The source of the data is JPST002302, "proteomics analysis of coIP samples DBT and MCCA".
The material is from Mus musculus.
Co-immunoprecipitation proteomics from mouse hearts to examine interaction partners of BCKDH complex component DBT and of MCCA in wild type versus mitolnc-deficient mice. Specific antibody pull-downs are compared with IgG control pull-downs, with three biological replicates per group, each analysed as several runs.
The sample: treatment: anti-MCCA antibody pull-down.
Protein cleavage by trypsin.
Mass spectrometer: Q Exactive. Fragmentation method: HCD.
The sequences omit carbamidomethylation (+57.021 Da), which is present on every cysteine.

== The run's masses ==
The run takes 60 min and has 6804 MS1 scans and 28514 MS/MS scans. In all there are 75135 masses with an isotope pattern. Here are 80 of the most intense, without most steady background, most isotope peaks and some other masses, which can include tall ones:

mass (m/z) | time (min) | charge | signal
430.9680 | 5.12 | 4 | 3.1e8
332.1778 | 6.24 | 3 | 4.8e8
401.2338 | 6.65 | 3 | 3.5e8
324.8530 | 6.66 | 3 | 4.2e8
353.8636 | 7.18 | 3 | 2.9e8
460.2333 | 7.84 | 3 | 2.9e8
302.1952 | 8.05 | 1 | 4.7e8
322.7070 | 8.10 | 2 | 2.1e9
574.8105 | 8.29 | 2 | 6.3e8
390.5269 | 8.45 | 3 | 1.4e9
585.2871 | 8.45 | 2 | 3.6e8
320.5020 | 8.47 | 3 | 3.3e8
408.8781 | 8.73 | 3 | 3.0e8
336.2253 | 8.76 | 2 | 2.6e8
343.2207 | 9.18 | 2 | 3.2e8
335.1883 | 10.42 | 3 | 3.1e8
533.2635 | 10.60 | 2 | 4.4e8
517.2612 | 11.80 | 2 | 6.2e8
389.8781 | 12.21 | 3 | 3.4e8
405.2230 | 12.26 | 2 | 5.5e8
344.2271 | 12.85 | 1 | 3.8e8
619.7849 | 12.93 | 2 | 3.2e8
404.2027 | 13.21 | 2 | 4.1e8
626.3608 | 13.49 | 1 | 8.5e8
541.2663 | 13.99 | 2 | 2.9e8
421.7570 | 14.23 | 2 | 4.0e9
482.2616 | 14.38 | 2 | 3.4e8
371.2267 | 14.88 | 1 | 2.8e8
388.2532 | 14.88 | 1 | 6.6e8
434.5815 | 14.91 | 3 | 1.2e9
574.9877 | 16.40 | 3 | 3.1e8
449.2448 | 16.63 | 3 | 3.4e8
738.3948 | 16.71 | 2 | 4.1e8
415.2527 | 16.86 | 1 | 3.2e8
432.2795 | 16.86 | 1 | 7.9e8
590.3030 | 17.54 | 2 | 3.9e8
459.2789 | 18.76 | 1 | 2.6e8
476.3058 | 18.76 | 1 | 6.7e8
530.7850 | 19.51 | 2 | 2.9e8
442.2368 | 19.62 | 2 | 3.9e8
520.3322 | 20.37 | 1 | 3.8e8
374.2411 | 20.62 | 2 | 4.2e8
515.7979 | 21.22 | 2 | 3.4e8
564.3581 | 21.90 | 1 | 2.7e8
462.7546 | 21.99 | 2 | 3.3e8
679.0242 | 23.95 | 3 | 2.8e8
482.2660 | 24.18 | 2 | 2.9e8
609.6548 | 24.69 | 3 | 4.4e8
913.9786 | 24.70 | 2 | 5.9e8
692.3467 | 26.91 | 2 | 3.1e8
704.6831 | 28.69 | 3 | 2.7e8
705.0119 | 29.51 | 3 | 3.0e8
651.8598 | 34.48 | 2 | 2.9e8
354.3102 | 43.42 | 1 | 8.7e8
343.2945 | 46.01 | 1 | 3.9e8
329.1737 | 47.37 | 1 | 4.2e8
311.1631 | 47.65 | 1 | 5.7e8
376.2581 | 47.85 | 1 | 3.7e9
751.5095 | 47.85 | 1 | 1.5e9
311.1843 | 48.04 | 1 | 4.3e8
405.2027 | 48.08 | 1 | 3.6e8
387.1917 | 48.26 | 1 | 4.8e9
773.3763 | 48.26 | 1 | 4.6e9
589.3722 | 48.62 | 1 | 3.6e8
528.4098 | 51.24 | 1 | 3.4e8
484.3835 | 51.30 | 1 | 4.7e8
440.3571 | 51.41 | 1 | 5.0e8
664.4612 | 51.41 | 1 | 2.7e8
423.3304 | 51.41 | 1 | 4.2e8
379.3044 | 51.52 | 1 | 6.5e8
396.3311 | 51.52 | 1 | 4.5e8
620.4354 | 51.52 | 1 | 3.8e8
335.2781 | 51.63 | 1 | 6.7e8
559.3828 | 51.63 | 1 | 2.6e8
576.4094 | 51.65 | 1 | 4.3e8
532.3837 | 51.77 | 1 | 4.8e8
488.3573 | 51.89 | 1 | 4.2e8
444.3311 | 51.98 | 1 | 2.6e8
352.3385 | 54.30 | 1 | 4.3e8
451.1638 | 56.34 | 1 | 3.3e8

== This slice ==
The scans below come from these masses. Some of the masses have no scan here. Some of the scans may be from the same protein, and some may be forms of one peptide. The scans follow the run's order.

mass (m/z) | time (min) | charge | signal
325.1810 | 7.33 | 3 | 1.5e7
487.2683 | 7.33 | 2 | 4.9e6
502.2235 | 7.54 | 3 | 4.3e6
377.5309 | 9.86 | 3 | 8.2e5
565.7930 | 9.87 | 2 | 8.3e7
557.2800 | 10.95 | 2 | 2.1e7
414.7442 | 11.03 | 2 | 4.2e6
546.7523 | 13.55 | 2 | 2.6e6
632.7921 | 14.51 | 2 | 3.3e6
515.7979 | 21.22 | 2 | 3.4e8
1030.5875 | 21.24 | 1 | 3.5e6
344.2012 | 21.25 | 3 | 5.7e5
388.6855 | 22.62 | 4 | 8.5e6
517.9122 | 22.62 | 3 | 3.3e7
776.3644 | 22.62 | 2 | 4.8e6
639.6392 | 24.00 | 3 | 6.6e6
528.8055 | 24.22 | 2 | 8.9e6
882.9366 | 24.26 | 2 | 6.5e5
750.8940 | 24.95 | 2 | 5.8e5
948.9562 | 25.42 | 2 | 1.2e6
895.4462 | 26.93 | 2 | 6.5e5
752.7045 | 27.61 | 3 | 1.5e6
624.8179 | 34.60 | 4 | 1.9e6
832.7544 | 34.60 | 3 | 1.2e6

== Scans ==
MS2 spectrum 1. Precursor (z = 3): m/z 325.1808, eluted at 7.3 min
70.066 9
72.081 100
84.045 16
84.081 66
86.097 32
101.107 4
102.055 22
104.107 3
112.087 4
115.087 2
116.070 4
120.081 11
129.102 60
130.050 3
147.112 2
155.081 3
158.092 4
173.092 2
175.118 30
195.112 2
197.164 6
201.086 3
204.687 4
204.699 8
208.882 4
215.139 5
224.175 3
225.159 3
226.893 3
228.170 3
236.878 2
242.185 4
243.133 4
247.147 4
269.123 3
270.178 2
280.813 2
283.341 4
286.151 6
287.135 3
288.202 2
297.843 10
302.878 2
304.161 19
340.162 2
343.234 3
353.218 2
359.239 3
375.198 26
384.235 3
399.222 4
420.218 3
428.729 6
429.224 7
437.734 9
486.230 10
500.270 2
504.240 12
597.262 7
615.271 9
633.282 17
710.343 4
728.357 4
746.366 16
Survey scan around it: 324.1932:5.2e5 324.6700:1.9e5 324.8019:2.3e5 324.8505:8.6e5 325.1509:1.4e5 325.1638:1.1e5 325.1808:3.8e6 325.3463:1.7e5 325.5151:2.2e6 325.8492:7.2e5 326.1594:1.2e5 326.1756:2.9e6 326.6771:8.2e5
Fragment ions: 72.081: V immonium, 84.081: K-NH3 immonium, 86.097: L/I immonium, 175.118: y1+, 375.198: y3+, 102.055: E immonium, 304.161: y2+, 633.282: y5+, 84.045: E-H2O immonium, 746.366: y6+, 504.240: y4+, 486.230: y4-H2O+, 437.734: y7++, 615.271: y5-H2O+, 429.224: y7-NH3++, 428.729: y7-H2O++, 286.151: y2-H2O+, 215.139: int(LE-CO), 158.092: y1-NH3+, 101.107: K immonium, 243.133: int(LE), 728.357: y6-H2O+, 242.185: int(KL), 112.087: R-NH3 immonium, 287.135: y2-NH3+, 201.086: int(EA), 228.170: b2+, 500.270: int(KLEE), 173.092: int(EA-CO)
Proposed sequence: VKLEEAQ[+0.9840]R
Certainty: 99%
Protein: Myosin-6 (Myh6, Q02566)

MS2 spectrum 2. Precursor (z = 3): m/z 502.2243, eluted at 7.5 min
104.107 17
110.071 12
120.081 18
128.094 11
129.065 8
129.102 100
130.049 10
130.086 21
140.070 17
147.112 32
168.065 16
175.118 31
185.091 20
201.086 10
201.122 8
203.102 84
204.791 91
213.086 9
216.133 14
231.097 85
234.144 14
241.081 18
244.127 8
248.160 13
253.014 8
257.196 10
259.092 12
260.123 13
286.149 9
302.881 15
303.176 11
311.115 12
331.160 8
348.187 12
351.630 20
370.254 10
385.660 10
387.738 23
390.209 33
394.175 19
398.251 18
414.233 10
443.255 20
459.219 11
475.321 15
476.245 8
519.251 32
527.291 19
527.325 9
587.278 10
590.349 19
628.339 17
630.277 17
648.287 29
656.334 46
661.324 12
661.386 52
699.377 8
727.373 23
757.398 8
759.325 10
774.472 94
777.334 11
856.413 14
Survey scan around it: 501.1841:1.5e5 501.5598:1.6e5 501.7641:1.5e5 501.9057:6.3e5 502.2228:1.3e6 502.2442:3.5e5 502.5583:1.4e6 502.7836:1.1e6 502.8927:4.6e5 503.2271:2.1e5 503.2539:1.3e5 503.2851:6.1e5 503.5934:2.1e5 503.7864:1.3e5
Fragment ions: 129.102: b2++, 147.112: y1+, 130.086: y1-NH3+, 120.081: F immonium, 216.133: y2-H2O+, 234.144: y2+, 348.187: y3+, 459.219: y4-NH3+, 587.278: y5-NH3+, 257.196: b2+, 476.245: y4+, 331.160: y3-NH3+
Proposed sequence: KKEFDISQQNSK, carrying an iron(III) ion in place of three protons (+52.911 Da) at an undetermined site
Certainty: 40%
Protein: Myosin-6 (Myh6, Q02566), if the peptide is right

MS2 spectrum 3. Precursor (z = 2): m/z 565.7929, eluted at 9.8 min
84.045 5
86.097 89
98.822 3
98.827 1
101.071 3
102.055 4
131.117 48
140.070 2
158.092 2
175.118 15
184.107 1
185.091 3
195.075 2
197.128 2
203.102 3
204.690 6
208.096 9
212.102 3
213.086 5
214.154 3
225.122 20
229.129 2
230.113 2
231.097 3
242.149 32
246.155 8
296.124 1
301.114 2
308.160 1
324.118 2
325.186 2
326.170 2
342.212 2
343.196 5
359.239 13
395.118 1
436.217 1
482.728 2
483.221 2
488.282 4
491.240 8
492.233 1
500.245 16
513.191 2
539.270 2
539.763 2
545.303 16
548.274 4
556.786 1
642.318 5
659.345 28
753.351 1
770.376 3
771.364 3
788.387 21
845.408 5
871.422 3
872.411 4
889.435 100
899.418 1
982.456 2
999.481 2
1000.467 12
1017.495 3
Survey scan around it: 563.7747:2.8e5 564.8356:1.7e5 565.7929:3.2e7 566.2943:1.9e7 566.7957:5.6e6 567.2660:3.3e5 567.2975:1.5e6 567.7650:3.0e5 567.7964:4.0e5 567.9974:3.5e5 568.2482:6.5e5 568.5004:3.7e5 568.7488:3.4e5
Fragment ions: 889.435: y8+, 86.097: L/I immonium, 242.149: b2+, 659.345: y6+, 788.387: y7+, 225.122: b2-NH3+, 500.245: y9-H2O++, 545.303: y5+, 175.118: y1+, 359.239: y3+, 1000.467: y9-NH3+, 246.155: y2+, 642.318: y6-NH3+, 84.045: E-H2O immonium, 343.196: b3+, 213.086: int(TE-H2O), 872.411: y8-NH3+, 488.282: y4+, 102.055: E immonium, 770.376: y7-H2O+, 871.422: y8-H2O+, 101.071: Q immonium, 214.154: a2+, 231.097: int(TE), 1017.495: y9+, 771.364: y7-NH3+, 203.102: int(TE-CO), 212.102: int(QT-H2O), 325.186: b3-H2O+, 301.114: int(ENG), 999.481: y9-H2O+, 342.212: y3-NH3+, 230.113: int(QT), 158.092: y1-NH3+, 326.170: b3-NH3+, 229.129: y2-NH3+, 556.786: parent-H2O++, 436.217: y8-H2O++
Proposed sequence: LQTENGELAR
Certainty: 99%
Protein: Myosin-6 (Myh6, Q02566)

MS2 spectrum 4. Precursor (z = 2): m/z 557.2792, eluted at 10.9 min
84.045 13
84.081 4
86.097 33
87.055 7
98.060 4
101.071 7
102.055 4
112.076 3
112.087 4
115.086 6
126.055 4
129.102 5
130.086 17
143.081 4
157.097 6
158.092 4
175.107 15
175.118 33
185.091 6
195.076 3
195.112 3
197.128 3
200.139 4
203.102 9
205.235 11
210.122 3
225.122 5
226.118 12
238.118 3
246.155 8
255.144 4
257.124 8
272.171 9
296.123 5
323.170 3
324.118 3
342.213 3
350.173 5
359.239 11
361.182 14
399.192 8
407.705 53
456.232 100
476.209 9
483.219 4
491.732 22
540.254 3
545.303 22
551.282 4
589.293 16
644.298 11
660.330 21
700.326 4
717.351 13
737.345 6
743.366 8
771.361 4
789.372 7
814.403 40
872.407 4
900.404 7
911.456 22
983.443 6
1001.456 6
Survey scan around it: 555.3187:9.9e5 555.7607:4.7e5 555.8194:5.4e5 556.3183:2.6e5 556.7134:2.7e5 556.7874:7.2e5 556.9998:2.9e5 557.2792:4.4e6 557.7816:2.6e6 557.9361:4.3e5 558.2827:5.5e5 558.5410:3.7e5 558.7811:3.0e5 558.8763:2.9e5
Against scan 3, the neutral mass is about 17.03 Da lighter. The peaks in common include that scan's y1+, y2+, y3+ and y5+. Moved by the same mass: that scan's y7+ to 771.361, y8+ to 872.407.
Fragment ions: 86.097: L/I immonium, 175.118: y1+, 545.303: y5+, 491.732: y9-H2O++, 84.045: E-H2O immonium, 359.239: y3+, 246.155: y2+, 101.071: Q immonium, 983.443: y9-NH3+, 225.122: b2-NH3+, 102.055: E immonium, 872.407: y8+, 158.092: y1-NH3+, 112.087: R-NH3 immonium, 771.361: y7+, 342.213: y3-NH3+
Proposed sequence: LQTEN[-17.0265]GELAR
Certainty: 55%
Other candidates: LQ[-17.0265]TENGELAR, 20%
Too few site-determining ions to place the modification firmly.
Protein: Myosin-6 (Myh6, Q02566), if the peptide is right

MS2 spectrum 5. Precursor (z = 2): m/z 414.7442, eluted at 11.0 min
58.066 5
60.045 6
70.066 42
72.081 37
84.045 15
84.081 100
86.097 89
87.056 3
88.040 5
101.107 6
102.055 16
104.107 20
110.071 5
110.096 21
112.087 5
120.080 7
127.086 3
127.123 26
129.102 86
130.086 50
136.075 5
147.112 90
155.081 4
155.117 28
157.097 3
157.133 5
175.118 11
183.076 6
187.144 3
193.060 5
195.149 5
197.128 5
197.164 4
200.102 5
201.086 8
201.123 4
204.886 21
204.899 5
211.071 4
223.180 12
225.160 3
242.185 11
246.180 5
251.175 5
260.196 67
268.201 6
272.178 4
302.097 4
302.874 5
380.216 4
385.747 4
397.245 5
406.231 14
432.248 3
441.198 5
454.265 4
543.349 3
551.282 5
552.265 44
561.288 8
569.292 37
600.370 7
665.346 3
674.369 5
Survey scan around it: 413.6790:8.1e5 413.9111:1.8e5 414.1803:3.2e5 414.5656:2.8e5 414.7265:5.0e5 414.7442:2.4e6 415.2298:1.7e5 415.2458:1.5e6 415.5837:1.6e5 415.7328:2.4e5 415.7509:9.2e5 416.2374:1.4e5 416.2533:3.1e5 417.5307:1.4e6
Fragment ions: 84.081: K-NH3 immonium, 147.112: y1+, 86.097: L/I immonium, 129.102: y1-H2O+, 260.196: y2+, 130.086: y1-NH3+, 552.265: b5-NH3+, 569.292: b5+, 155.117: b1+, 127.123: a1+, 102.055: E immonium, 84.045: E-H2O immonium, 406.231: parent-NH3++, 242.185: y2-H2O+, 561.288: y5+, 101.107: K immonium, 268.201: b2+, 397.245: b3+, 251.175: b2-NH3+, 674.369: y6+, 88.040: D immonium, 551.282: b5-H2O+, 380.216: b3-NH3+, 454.265: b4+, 302.097: int(EGD), 665.346: b6-NH3+, 432.248: y4+
Proposed sequence: [+26.0157]-KLEGDLK
Certainty: 90%
Protein: Myosin-6 (Myh6, Q02566) (or a close relative)

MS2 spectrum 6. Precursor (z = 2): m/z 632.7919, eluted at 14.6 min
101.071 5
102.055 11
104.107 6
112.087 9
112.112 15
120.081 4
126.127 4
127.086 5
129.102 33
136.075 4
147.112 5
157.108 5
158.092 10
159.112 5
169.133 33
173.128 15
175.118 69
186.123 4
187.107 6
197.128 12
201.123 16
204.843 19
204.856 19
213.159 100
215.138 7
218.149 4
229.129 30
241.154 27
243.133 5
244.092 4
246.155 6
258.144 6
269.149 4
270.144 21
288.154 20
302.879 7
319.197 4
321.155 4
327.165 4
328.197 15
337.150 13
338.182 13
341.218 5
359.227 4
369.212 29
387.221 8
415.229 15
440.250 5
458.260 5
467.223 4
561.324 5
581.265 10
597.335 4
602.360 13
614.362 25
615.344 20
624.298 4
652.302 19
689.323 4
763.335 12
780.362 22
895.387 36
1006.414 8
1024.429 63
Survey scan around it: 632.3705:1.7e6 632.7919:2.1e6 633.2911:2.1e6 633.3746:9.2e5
Fragment ions: 213.159: a2+, 175.118: y1+, 1024.429: y8+, 895.387: y7+, 241.154: b2+, 780.362: y6+, 652.302: y5+, 338.182: y2+, 763.335: y6-NH3+, 102.055: E immonium, 581.265: y4+, 158.092: y1-NH3+, 112.087: R-NH3 immonium, 1006.414: y8-H2O+, 215.138: int(LE-CO), 157.108: y1-H2O+, 101.071: Q immonium, 243.133: int(LE), 467.223: y3+, 136.075: Y immonium, 244.092: int(DQ), 321.155: y2-NH3+
Proposed sequence: [+26.0157]-TLEDQANEYR
Certainty: 65%
Protein: Myosin-6 (Myh6, Q02566), if the peptide is right

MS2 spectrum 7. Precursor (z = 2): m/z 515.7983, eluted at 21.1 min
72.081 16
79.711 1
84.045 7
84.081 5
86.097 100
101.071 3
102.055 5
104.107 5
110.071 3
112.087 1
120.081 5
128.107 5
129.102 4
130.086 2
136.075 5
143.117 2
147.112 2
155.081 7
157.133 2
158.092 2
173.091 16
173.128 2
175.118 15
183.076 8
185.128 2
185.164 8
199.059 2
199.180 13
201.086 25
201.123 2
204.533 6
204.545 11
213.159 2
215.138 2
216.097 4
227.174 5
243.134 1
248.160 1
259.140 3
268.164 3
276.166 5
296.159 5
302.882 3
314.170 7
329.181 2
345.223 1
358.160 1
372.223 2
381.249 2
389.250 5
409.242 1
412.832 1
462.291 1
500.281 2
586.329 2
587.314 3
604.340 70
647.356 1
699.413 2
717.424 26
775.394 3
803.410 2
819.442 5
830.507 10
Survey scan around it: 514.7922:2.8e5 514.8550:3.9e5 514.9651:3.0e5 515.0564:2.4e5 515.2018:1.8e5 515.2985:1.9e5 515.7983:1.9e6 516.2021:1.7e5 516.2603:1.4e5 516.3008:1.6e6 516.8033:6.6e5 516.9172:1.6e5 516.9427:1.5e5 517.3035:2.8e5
Fragment ions: 86.097: L/I immonium, 604.340: y5+, 717.424: y6+, 201.086: b2+, 173.091: a2+, 175.118: y1+, 199.180: int(LI-CO), 830.507: y7+, 183.076: b2-H2O+, 314.170: b3+, 84.045: E-H2O immonium, 389.250: y3+, 227.174: int(LI), 102.055: a1+, 276.166: y2+, 296.159: b3-H2O+, 216.097: int(SQ), 587.314: y5-NH3+, 259.140: y2-NH3+, 101.071: Q immonium, 329.181: int(ISQ), 201.123: int(IS), 157.133: int(AL-CO), 158.092: y1-NH3+, 372.223: y3-NH3+, 699.413: y6-H2O+, 500.281: y4-NH3+, 173.128: int(IS-CO), 215.138: int(LT), 185.128: int(AL), 586.329: y5-H2O+, 112.087: R-NH3 immonium, 409.242: b4-H2O+
Proposed sequence: EALISQLTR
Certainty: 99%
Protein: Myosin-6 (Myh6, Q02566) (or a close relative)

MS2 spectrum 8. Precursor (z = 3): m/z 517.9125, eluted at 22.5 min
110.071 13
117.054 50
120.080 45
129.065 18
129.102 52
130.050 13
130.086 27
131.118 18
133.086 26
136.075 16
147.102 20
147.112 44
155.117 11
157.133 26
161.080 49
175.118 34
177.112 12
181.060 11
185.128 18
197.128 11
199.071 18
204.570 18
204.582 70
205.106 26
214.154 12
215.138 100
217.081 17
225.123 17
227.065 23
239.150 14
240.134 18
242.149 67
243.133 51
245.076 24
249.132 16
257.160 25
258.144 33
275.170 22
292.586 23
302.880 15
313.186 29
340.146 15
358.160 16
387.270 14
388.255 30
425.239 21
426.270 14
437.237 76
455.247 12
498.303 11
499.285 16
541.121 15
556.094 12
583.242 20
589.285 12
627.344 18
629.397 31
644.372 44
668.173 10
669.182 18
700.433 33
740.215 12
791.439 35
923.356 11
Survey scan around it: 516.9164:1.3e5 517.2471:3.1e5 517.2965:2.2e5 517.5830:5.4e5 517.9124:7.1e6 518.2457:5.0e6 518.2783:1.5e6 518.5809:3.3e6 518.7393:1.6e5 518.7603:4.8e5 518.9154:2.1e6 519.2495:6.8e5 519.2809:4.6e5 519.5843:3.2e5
Fragment ions: 215.138: a2+, 129.102: y1-H2O+, 243.133: b2+, 147.112: y1+, 258.144: y2-NH3+, 700.433: y6+, 629.397: y5+, 388.255: y3+, 313.186: int(QAL), 130.086: y1-NH3+, 257.160: y2-H2O+, 275.170: y2+, 225.123: b2-H2O+, 358.160: b3+, 499.285: y4-NH3+, 340.146: b3-H2O+, 426.270: int(LALQ), 498.303: y4-H2O+, 668.173: b5+
Proposed sequence: IEDEQALALQLQK and an iron(III) ion in place of three protons (+52.911 Da), position not fixed by the fragments
Certainty: 90%
Protein: Myosin-6 (Myh6, Q02566)

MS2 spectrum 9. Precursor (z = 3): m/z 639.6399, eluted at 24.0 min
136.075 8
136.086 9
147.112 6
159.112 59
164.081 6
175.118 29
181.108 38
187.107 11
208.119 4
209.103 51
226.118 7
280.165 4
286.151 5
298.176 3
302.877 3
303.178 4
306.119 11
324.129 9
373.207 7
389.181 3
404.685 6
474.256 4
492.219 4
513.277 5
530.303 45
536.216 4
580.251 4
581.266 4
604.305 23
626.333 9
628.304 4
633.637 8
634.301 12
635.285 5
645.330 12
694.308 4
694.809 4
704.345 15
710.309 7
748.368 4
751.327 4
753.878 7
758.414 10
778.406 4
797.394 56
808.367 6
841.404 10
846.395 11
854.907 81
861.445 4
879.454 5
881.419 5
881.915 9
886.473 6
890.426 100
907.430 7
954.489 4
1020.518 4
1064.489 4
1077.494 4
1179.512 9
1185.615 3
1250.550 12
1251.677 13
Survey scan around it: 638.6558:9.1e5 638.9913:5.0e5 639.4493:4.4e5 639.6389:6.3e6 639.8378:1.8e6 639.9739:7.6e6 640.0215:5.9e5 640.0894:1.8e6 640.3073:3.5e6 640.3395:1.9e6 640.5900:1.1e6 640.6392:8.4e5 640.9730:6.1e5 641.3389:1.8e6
Fragment ions: 890.426: y16++, 854.907: y15++, 159.112: int(SV-CO), 797.394: y14++, 209.103: b2+, 530.303: y4+, 181.108: a2+, 175.118: y1+, 604.305: y10++, 704.345: y12++, 645.330: y5+, 187.107: int(SV), 846.395: y15-NH3++, 306.119: b3-H2O+, 758.414: y6+, 324.129: b3+, 881.915: y16-NH3++, 633.637: parent-H2O+++, 710.309: b7+, 753.878: y13++, 886.473: y7+, 881.419: y16-H2O++, 513.277: y4-NH3+, 286.151: y2-NH3+, 1077.494: y9-NH3+, 581.266: b6+, 303.178: y2+, 751.327: b14++, 694.809: b13++ iso1, 694.308: b13++, 628.304: y5-NH3+, 580.251: b11++, 492.219: b5-H2O+
Proposed sequence: HADSVAELGEQIDNLQR with a sodium ion in place of a proton (+21.982 Da); the site is not settled
Certainty: 90%
Protein: Myosin-6 (Myh6, Q02566) (or a close relative)

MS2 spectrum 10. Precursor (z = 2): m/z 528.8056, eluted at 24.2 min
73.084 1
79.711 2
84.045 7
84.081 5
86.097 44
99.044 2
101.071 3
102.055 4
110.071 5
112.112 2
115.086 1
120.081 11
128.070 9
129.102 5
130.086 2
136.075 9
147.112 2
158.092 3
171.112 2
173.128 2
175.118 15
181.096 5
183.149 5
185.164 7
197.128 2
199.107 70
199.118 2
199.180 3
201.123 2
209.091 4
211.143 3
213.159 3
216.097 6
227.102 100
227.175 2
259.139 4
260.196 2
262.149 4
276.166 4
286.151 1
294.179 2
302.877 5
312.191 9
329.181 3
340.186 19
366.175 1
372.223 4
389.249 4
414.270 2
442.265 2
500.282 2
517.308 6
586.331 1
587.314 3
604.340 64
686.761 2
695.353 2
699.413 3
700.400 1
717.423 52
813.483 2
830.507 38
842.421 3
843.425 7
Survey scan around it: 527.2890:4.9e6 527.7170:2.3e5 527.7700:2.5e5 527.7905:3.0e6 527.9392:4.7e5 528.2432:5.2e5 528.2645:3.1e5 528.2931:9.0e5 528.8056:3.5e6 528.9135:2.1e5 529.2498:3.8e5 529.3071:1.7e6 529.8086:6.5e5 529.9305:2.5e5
Relative to scan 7, this peptide measures about 26.01 Da heavier. Shared peaks include that scan's y1+, y2+, y3+, y5+, y6+ and y7+. Moved by the same mass: scan 7's b2+ to 227.102, b3+ to 340.186.
Fragment ions: 227.102: b2+, 199.107: a2+, 604.340: y5+, 717.423: y6+, 86.097: L/I immonium, 830.507: y7+, 340.186: b3+, 175.118: y1+, 128.070: a1+, 312.191: a3+, 84.045: E-H2O immonium, 517.308: y4+, 216.097: int(SQ), 209.091: b2-H2O+, 389.249: y3+, 372.223: y3-NH3+, 102.055: E immonium, 276.166: y2+, 259.139: y2-NH3+, 329.181: int(ISQ), 587.314: y5-NH3+, 101.071: Q immonium, 199.180: int(LI-CO), 158.092: y1-NH3+, 699.413: y6-H2O+, 201.123: int(IS), 227.175: int(LI), 442.265: int(LISQ), 813.483: y7-NH3+, 173.128: int(IS-CO), 500.282: y4-NH3+, 700.400: y6-NH3+, 586.331: y5-H2O+
Proposed sequence: [+26.0157]-EALISQLTR
Certainty: 90%
Protein: Myosin-6 (Myh6, Q02566) (or a close relative)

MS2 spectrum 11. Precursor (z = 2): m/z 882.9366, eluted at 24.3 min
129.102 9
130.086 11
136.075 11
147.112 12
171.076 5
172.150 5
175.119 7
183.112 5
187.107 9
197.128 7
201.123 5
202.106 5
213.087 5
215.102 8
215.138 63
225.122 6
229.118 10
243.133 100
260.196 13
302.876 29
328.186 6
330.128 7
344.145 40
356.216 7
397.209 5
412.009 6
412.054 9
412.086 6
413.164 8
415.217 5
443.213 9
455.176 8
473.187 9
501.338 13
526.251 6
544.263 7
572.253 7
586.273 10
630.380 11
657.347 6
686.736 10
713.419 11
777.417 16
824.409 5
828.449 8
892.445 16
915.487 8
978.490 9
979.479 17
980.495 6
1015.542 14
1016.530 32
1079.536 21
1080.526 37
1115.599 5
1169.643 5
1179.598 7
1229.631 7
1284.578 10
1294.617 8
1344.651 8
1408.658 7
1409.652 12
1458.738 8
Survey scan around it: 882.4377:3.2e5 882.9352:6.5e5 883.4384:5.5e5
Fragment ions: 243.133: b2+, 215.138: a2+, 344.145: int(LDD), 1080.526: y9+, 1016.530: y9-CH4SO+, 979.479: y8+, 892.445: y7+, 777.417: y6+, 501.338: y4+, 260.196: y2+, 147.112: y1+, 1409.652: y12+, 713.419: y6-CH4SO+, 130.086: y1-NH3+, 630.380: y5+, 229.118: int(LD), 586.273: b5+, 473.187: int(ELDD), 187.107: int(DV-CO), 443.213: int(LDDV), 129.102: y1-H2O+, 1294.617: y11+, 215.102: int(DV), 828.449: y7-CH4SO+, 1458.738: y13-CH4SO+, 1179.598: y10+, 330.128: int(DDV), 356.216: b3+, 225.122: b2-H2O+, 1115.599: y10-CH4SO+, 183.112: int(VT-H2O), 201.123: int(VT)
Proposed sequence: LELDDVTSN[+0.9840]M[+15.9949]EQIIK
Certainty: 90%
Protein: Myosin-6 (Myh6, Q02566) (or a close relative)

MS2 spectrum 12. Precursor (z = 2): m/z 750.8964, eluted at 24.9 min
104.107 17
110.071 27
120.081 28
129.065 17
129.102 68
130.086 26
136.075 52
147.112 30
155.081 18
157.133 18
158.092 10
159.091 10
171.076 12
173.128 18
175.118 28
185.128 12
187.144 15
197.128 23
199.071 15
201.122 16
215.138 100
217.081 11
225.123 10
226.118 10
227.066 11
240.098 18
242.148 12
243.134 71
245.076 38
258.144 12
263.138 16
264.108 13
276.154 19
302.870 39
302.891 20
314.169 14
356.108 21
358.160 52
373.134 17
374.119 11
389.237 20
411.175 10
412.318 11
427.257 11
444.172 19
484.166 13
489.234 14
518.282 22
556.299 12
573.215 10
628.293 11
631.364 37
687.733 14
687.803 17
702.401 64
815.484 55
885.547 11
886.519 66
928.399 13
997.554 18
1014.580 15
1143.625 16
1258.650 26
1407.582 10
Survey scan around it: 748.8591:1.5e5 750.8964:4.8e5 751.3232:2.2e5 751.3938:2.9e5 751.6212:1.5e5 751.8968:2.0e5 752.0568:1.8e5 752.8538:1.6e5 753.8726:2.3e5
Against scan 8, the neutral mass is about 50.94 Da lighter. Shared peaks include that scan's b2+, b3+ and y1+.
Fragment ions: 215.138: a2+, 243.134: b2+, 129.102: y1-H2O+, 886.519: y8+, 702.401: y6+, 815.484: y7+, 358.160: b3+, 245.076: int(ED), 631.364: y5+, 147.112: y1+, 1258.650: y11+, 130.086: y1-NH3+, 518.282: y4+, 356.108: int(EDE-H2O), 389.237: y3+, 444.172: int(DEQA), 276.154: y2+, 997.554: y9-NH3+, 157.133: int(AL-CO), 373.134: int(DEQ), 1143.625: y10+, 1014.580: y9+, 314.169: int(ALQ[+0.9840]), 185.128: int(AL), 258.144: y2-H2O+, 217.081: int(ED-CO), 374.119: int(EDE), 227.066: int(ED-H2O), 427.257: int(LALQ[+0.9840]), 225.123: b2-H2O+
Proposed sequence: IEDEQALALQ[+0.9840]LQ[+0.9840]K
Certainty: 99%
Protein: Myosin-6 (Myh6, Q02566)

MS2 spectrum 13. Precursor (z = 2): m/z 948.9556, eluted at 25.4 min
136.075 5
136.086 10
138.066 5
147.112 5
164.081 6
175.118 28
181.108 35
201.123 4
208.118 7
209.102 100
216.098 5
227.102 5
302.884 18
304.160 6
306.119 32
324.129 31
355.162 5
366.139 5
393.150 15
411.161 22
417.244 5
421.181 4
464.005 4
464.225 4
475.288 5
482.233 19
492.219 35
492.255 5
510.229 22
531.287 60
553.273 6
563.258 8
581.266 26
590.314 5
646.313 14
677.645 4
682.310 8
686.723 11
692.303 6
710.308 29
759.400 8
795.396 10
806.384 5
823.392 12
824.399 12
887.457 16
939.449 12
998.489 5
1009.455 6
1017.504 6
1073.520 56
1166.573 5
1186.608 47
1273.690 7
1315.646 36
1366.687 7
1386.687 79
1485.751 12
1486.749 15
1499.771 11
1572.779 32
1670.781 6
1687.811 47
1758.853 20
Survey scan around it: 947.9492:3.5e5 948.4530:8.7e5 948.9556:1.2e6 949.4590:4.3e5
Fragment ions: 209.102: b2+, 1386.687: y12+, 531.287: y4+, 1073.520: y9+, 1687.811: y15+, 1186.608: y10+, 1315.646: y11+, 492.219: b5-H2O+, 181.108: a2+, 306.119: b3-H2O+, 1572.779: y14+, 324.129: b3+, 710.308: b7+, 175.118: y1+, 581.266: b6+, 411.161: b4+, 510.229: b5+, 1758.853: y16+, 482.233: a5+, 887.457: y7+, 393.150: b4-H2O+, 1486.749: y13+ iso1, 646.313: y5+, 939.449: parent-H2O++, 1485.751: y13+, 823.392: b8+, 824.399: b8+ iso1, 795.396: a8+, 759.400: y6+, 682.310: a7+, 563.258: b6-H2O+, 1670.781: y15-NH3+, 304.160: y2+, 553.273: a6+, 1009.455: b10+, 692.303: b7-H2O+, 417.244: y3+, 998.489: y8-H2O+
Proposed sequence: HADSVAELGEQIDNLQ[+0.9840]R picked at isotope +1
Certainty: 90%
Protein: Myosin-6 (Myh6, Q02566) (or a close relative)

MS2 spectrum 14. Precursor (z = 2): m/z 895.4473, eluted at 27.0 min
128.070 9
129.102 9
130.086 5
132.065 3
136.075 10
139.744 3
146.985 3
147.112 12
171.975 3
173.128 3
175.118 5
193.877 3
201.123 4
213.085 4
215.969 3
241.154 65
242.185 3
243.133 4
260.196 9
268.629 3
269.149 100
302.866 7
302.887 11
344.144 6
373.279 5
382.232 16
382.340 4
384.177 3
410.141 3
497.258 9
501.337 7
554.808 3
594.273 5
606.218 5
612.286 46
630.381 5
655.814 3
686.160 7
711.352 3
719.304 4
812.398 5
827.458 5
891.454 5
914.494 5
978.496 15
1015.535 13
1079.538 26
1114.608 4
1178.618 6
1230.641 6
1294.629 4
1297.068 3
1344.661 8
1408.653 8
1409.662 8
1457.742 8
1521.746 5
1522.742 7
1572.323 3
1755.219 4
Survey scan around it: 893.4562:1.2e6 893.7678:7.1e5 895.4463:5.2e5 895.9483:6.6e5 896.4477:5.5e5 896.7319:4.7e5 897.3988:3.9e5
Relative to scan 11, the neutral mass is about 25.02 Da heavier. Recurring here: scan 11's y1+, y2+, y4+ and y5+.
Fragment ions: 269.149: b2+, 241.154: a2+, 612.286: b5+, 1079.538: y9+, 382.232: b3+, 978.496: y8+, 1015.535: y9-CH4SO+, 147.112: y1+, 129.102: y1-H2O+, 260.196: y2+, 497.258: b4+, 1457.742: y13-CH4SO+, 1409.662: y12+ iso1, 1344.661: y12-CH4SO+, 1408.653: y12+, 501.337: y4+, 1522.742: y13+ iso1, 1178.618: y10+, 344.144: int(LDD), 914.494: y8-CH4SO+, 130.086: y1-NH3+, 373.279: y3+, 594.273: b5-H2O+, 891.454: y7+, 630.381: y5+, 1521.746: y13+, 827.458: y7-CH4SO+, 812.398: b7+, 243.133: int(EL), 1114.608: y10-CH4SO+, 201.123: int(VT), 242.185: y2-H2O+, 711.352: b6+, 173.128: int(VT-CO)
Proposed sequence: [+26.0157]-LELDDVTSNM[+15.9949]EQIIK
Certainty: 90%
Protein: Myosin-6 (Myh6, Q02566) (or a close relative)

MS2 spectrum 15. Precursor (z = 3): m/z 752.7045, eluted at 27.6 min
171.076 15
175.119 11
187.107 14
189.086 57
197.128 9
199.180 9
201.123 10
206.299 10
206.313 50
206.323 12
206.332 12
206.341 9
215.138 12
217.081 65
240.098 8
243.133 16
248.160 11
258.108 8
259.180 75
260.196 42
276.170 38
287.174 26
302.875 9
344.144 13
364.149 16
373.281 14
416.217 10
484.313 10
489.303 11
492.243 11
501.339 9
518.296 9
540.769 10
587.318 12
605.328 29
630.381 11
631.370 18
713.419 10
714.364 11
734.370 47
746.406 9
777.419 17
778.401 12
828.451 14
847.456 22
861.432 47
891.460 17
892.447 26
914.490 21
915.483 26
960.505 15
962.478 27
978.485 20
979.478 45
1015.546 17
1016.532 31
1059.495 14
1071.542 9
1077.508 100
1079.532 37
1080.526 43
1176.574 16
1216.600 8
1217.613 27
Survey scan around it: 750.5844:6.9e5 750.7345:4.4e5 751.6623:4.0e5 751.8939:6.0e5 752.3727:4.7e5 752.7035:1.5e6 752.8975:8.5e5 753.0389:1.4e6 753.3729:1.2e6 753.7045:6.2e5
Compared with scan 11, this peptide measures about 491.23 Da heavier. Recurring here: scan 11's y2+, y4+, y5+, y6+, y7+, y8+ and y9+. Shifted by that mass: that scan's b2+ to 734.370 (b6+ here), b3+ to 847.456 (b7+ here), b5+ to 1077.508 (b9+ here).
Fragment ions: 1077.508: b9+, 217.081: b2+, 189.086: a2+, 734.370: b6+, 979.478: y8+, 1080.526: y9+, 260.196: y2+, 276.170: int(FK), 605.328: b5+, 962.478: b8+, 915.483: y8-CH4SO+, 892.447: y7+, 847.456: b7+, 777.419: y6+, 364.149: b3+, 1176.574: b10+, 243.133: int(LE), 1059.495: b9-H2O+, 828.451: y7-CH4SO+, 373.281: y3+, 344.144: int(LDD), 215.138: int(LE-CO), 587.318: b5-H2O+, 492.243: b4+, 630.381: y5+, 540.769: y9++, 201.123: int(VT), 713.419: y6-CH4SO+, 484.313: y4-NH3+, 501.339: y4+, 518.296: int(EFKL), 258.108: int(EQ), 240.098: int(EQ-H2O)
Proposed sequence: SEFKLELDDVTSN[+0.9840]M[+15.9949]EQIIK
Certainty: 85%
Other candidates: SEFKLELDDVTSNM[+15.9949]EQIIK picked at isotope +1, 5%
The 1 Da shift has two readings: isotope or deamidation.
Protein: Myosin-6 (Myh6, Q02566) (or a close relative)

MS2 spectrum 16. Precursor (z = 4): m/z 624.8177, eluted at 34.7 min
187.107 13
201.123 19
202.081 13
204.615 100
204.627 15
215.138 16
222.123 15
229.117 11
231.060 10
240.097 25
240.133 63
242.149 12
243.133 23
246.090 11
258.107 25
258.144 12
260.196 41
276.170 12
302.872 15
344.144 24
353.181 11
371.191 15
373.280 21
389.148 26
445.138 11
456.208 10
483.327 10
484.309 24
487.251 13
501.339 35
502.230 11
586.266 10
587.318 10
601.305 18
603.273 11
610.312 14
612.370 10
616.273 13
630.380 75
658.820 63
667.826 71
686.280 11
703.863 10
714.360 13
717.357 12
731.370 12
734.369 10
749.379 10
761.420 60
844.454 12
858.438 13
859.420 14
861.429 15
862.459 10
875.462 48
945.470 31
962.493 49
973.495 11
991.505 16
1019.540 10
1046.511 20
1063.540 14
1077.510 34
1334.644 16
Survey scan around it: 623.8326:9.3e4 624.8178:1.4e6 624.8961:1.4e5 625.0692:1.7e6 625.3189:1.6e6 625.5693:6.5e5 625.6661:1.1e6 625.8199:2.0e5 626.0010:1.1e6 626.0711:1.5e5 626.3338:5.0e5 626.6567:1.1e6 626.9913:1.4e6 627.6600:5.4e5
Compared with scan 15, this peptide measures about 240.15 Da heavier. The peaks in common include scan 15's y2+, y3+, y4+ and y5+.
Fragment ions: 630.380: y5+, 667.826: b11++, 240.133: b2-H2O+, 658.820: b11-H2O++, 761.420: y6+, 962.493: y8+, 875.462: y7+, 260.196: y2+, 501.339: y4+, 945.470: y8-NH3+, 389.148: int(MEQ), 240.097: int(EQ-H2O), 258.107: int(EQ), 484.309: y4-NH3+, 344.144: int(LDD), 243.133: int(LE), 373.280: y3+, 1046.511: y9-NH3+, 201.123: int(VT), 601.305: b10-H2O++, 215.138: int(LE-CO), 1334.644: b11+, 991.505: b8+, 371.191: int(EQI), 1063.540: y9+, 859.420: b15-H2O++, 610.312: b10++, 858.438: y7-NH3+, 202.081: int(SN), 487.251: b8-H2O++, 731.370: b6-H2O+, 276.170: int(FK), 242.149: int(QI), 258.144: b2+, 717.357: b12++, 844.454: b7-H2O+, 502.230: int(MEQI), 353.181: int(EQI-H2O), 973.495: b8-H2O+, 229.117: int(LD), 246.090: int(NM), 603.273: b5-H2O+, 612.370: y5-H2O+, 749.379: b6+, 456.208: b4-H2O+, 483.327: y4-H2O+, 231.060: int(DD), 862.459: b7+
Proposed sequence: EKSEFKLELDDVTSNMEQIIK
Certainty: 99%
Protein: Myosin-6 (Myh6, Q02566) (or a close relative)

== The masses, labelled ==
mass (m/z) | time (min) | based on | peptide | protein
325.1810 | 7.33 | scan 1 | VKLEEAQ[+0.9840]R | Myh6
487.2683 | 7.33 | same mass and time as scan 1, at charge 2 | VKLEEAQ[+0.9840]R | Myh6
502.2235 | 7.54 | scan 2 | KKEFDISQQNSK, carrying an iron(III) ion in place of three protons (+52.911 Da) at an undetermined site (only a guess) | Myh6, if the peptide is right
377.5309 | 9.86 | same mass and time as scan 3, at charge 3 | LQTENGELAR | Myh6
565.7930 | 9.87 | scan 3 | LQTENGELAR | Myh6
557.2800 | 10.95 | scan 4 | LQTEN[-17.0265]GELAR (uncertain) | Myh6, if the peptide is right
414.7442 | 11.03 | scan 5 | [+26.0157]-KLEGDLK | Myh6 (or a close relative)
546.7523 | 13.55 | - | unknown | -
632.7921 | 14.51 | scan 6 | [+26.0157]-TLEDQANEYR (uncertain) | Myh6, if the peptide is right
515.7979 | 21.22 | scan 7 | EALISQLTR | Myh6 (or a close relative)
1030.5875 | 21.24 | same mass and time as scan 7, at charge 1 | EALISQLTR | Myh6 (or a close relative)
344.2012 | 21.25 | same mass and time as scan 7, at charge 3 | EALISQLTR | Myh6 (or a close relative)
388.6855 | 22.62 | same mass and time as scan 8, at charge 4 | IEDEQALALQLQK with an iron(III) ion in place of three protons (+52.911 Da); the site is not settled | Myh6
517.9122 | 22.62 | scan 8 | IEDEQALALQLQK with an iron(III) ion in place of three protons (+52.911 Da) (unlocalised) | Myh6
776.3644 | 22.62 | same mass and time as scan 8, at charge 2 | IEDEQALALQLQK with an iron(III) ion in place of three protons (+52.911 Da); the site is not settled | Myh6
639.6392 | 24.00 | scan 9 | HADSVAELGEQIDNLQR with a sodium ion in place of a proton (+21.982 Da); the site is not settled | Myh6 (or a close relative)
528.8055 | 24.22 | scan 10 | [+26.0157]-EALISQLTR | Myh6 (or a close relative)
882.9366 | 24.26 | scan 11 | LELDDVTSN[+0.9840]M[+15.9949]EQIIK | Myh6 (or a close relative)
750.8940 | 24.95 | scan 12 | IEDEQALALQ[+0.9840]LQ[+0.9840]K | Myh6
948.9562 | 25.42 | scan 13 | HADSVAELGEQIDNLQ[+0.9840]R picked at isotope +1 | Myh6 (or a close relative)
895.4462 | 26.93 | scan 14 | [+26.0157]-LELDDVTSNM[+15.9949]EQIIK | Myh6 (or a close relative)
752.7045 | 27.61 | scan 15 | SEFKLELDDVTSN[+0.9840]M[+15.9949]EQIIK | Myh6 (or a close relative)
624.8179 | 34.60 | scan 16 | EKSEFKLELDDVTSNMEQIIK | Myh6 (or a close relative)
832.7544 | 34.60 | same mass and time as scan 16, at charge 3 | EKSEFKLELDDVTSNMEQIIK | Myh6 (or a close relative)

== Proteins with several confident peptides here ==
- Scans 1, 3, 5, 7, 8, 9, 10, 11, 12, 13, 14, 15 and 16: 9 peptides of Myosin-6 (Myh6, Q02566). These scans cover residues 1056-1062, 1096-1108, 1198-1214, 1222-1242, 1263-1270, 1282-1291 and 1297-1305 of its 1938 residues. 6 of the peptides could also come from a close relative. Scans 2, 4 and 6 may belong here too.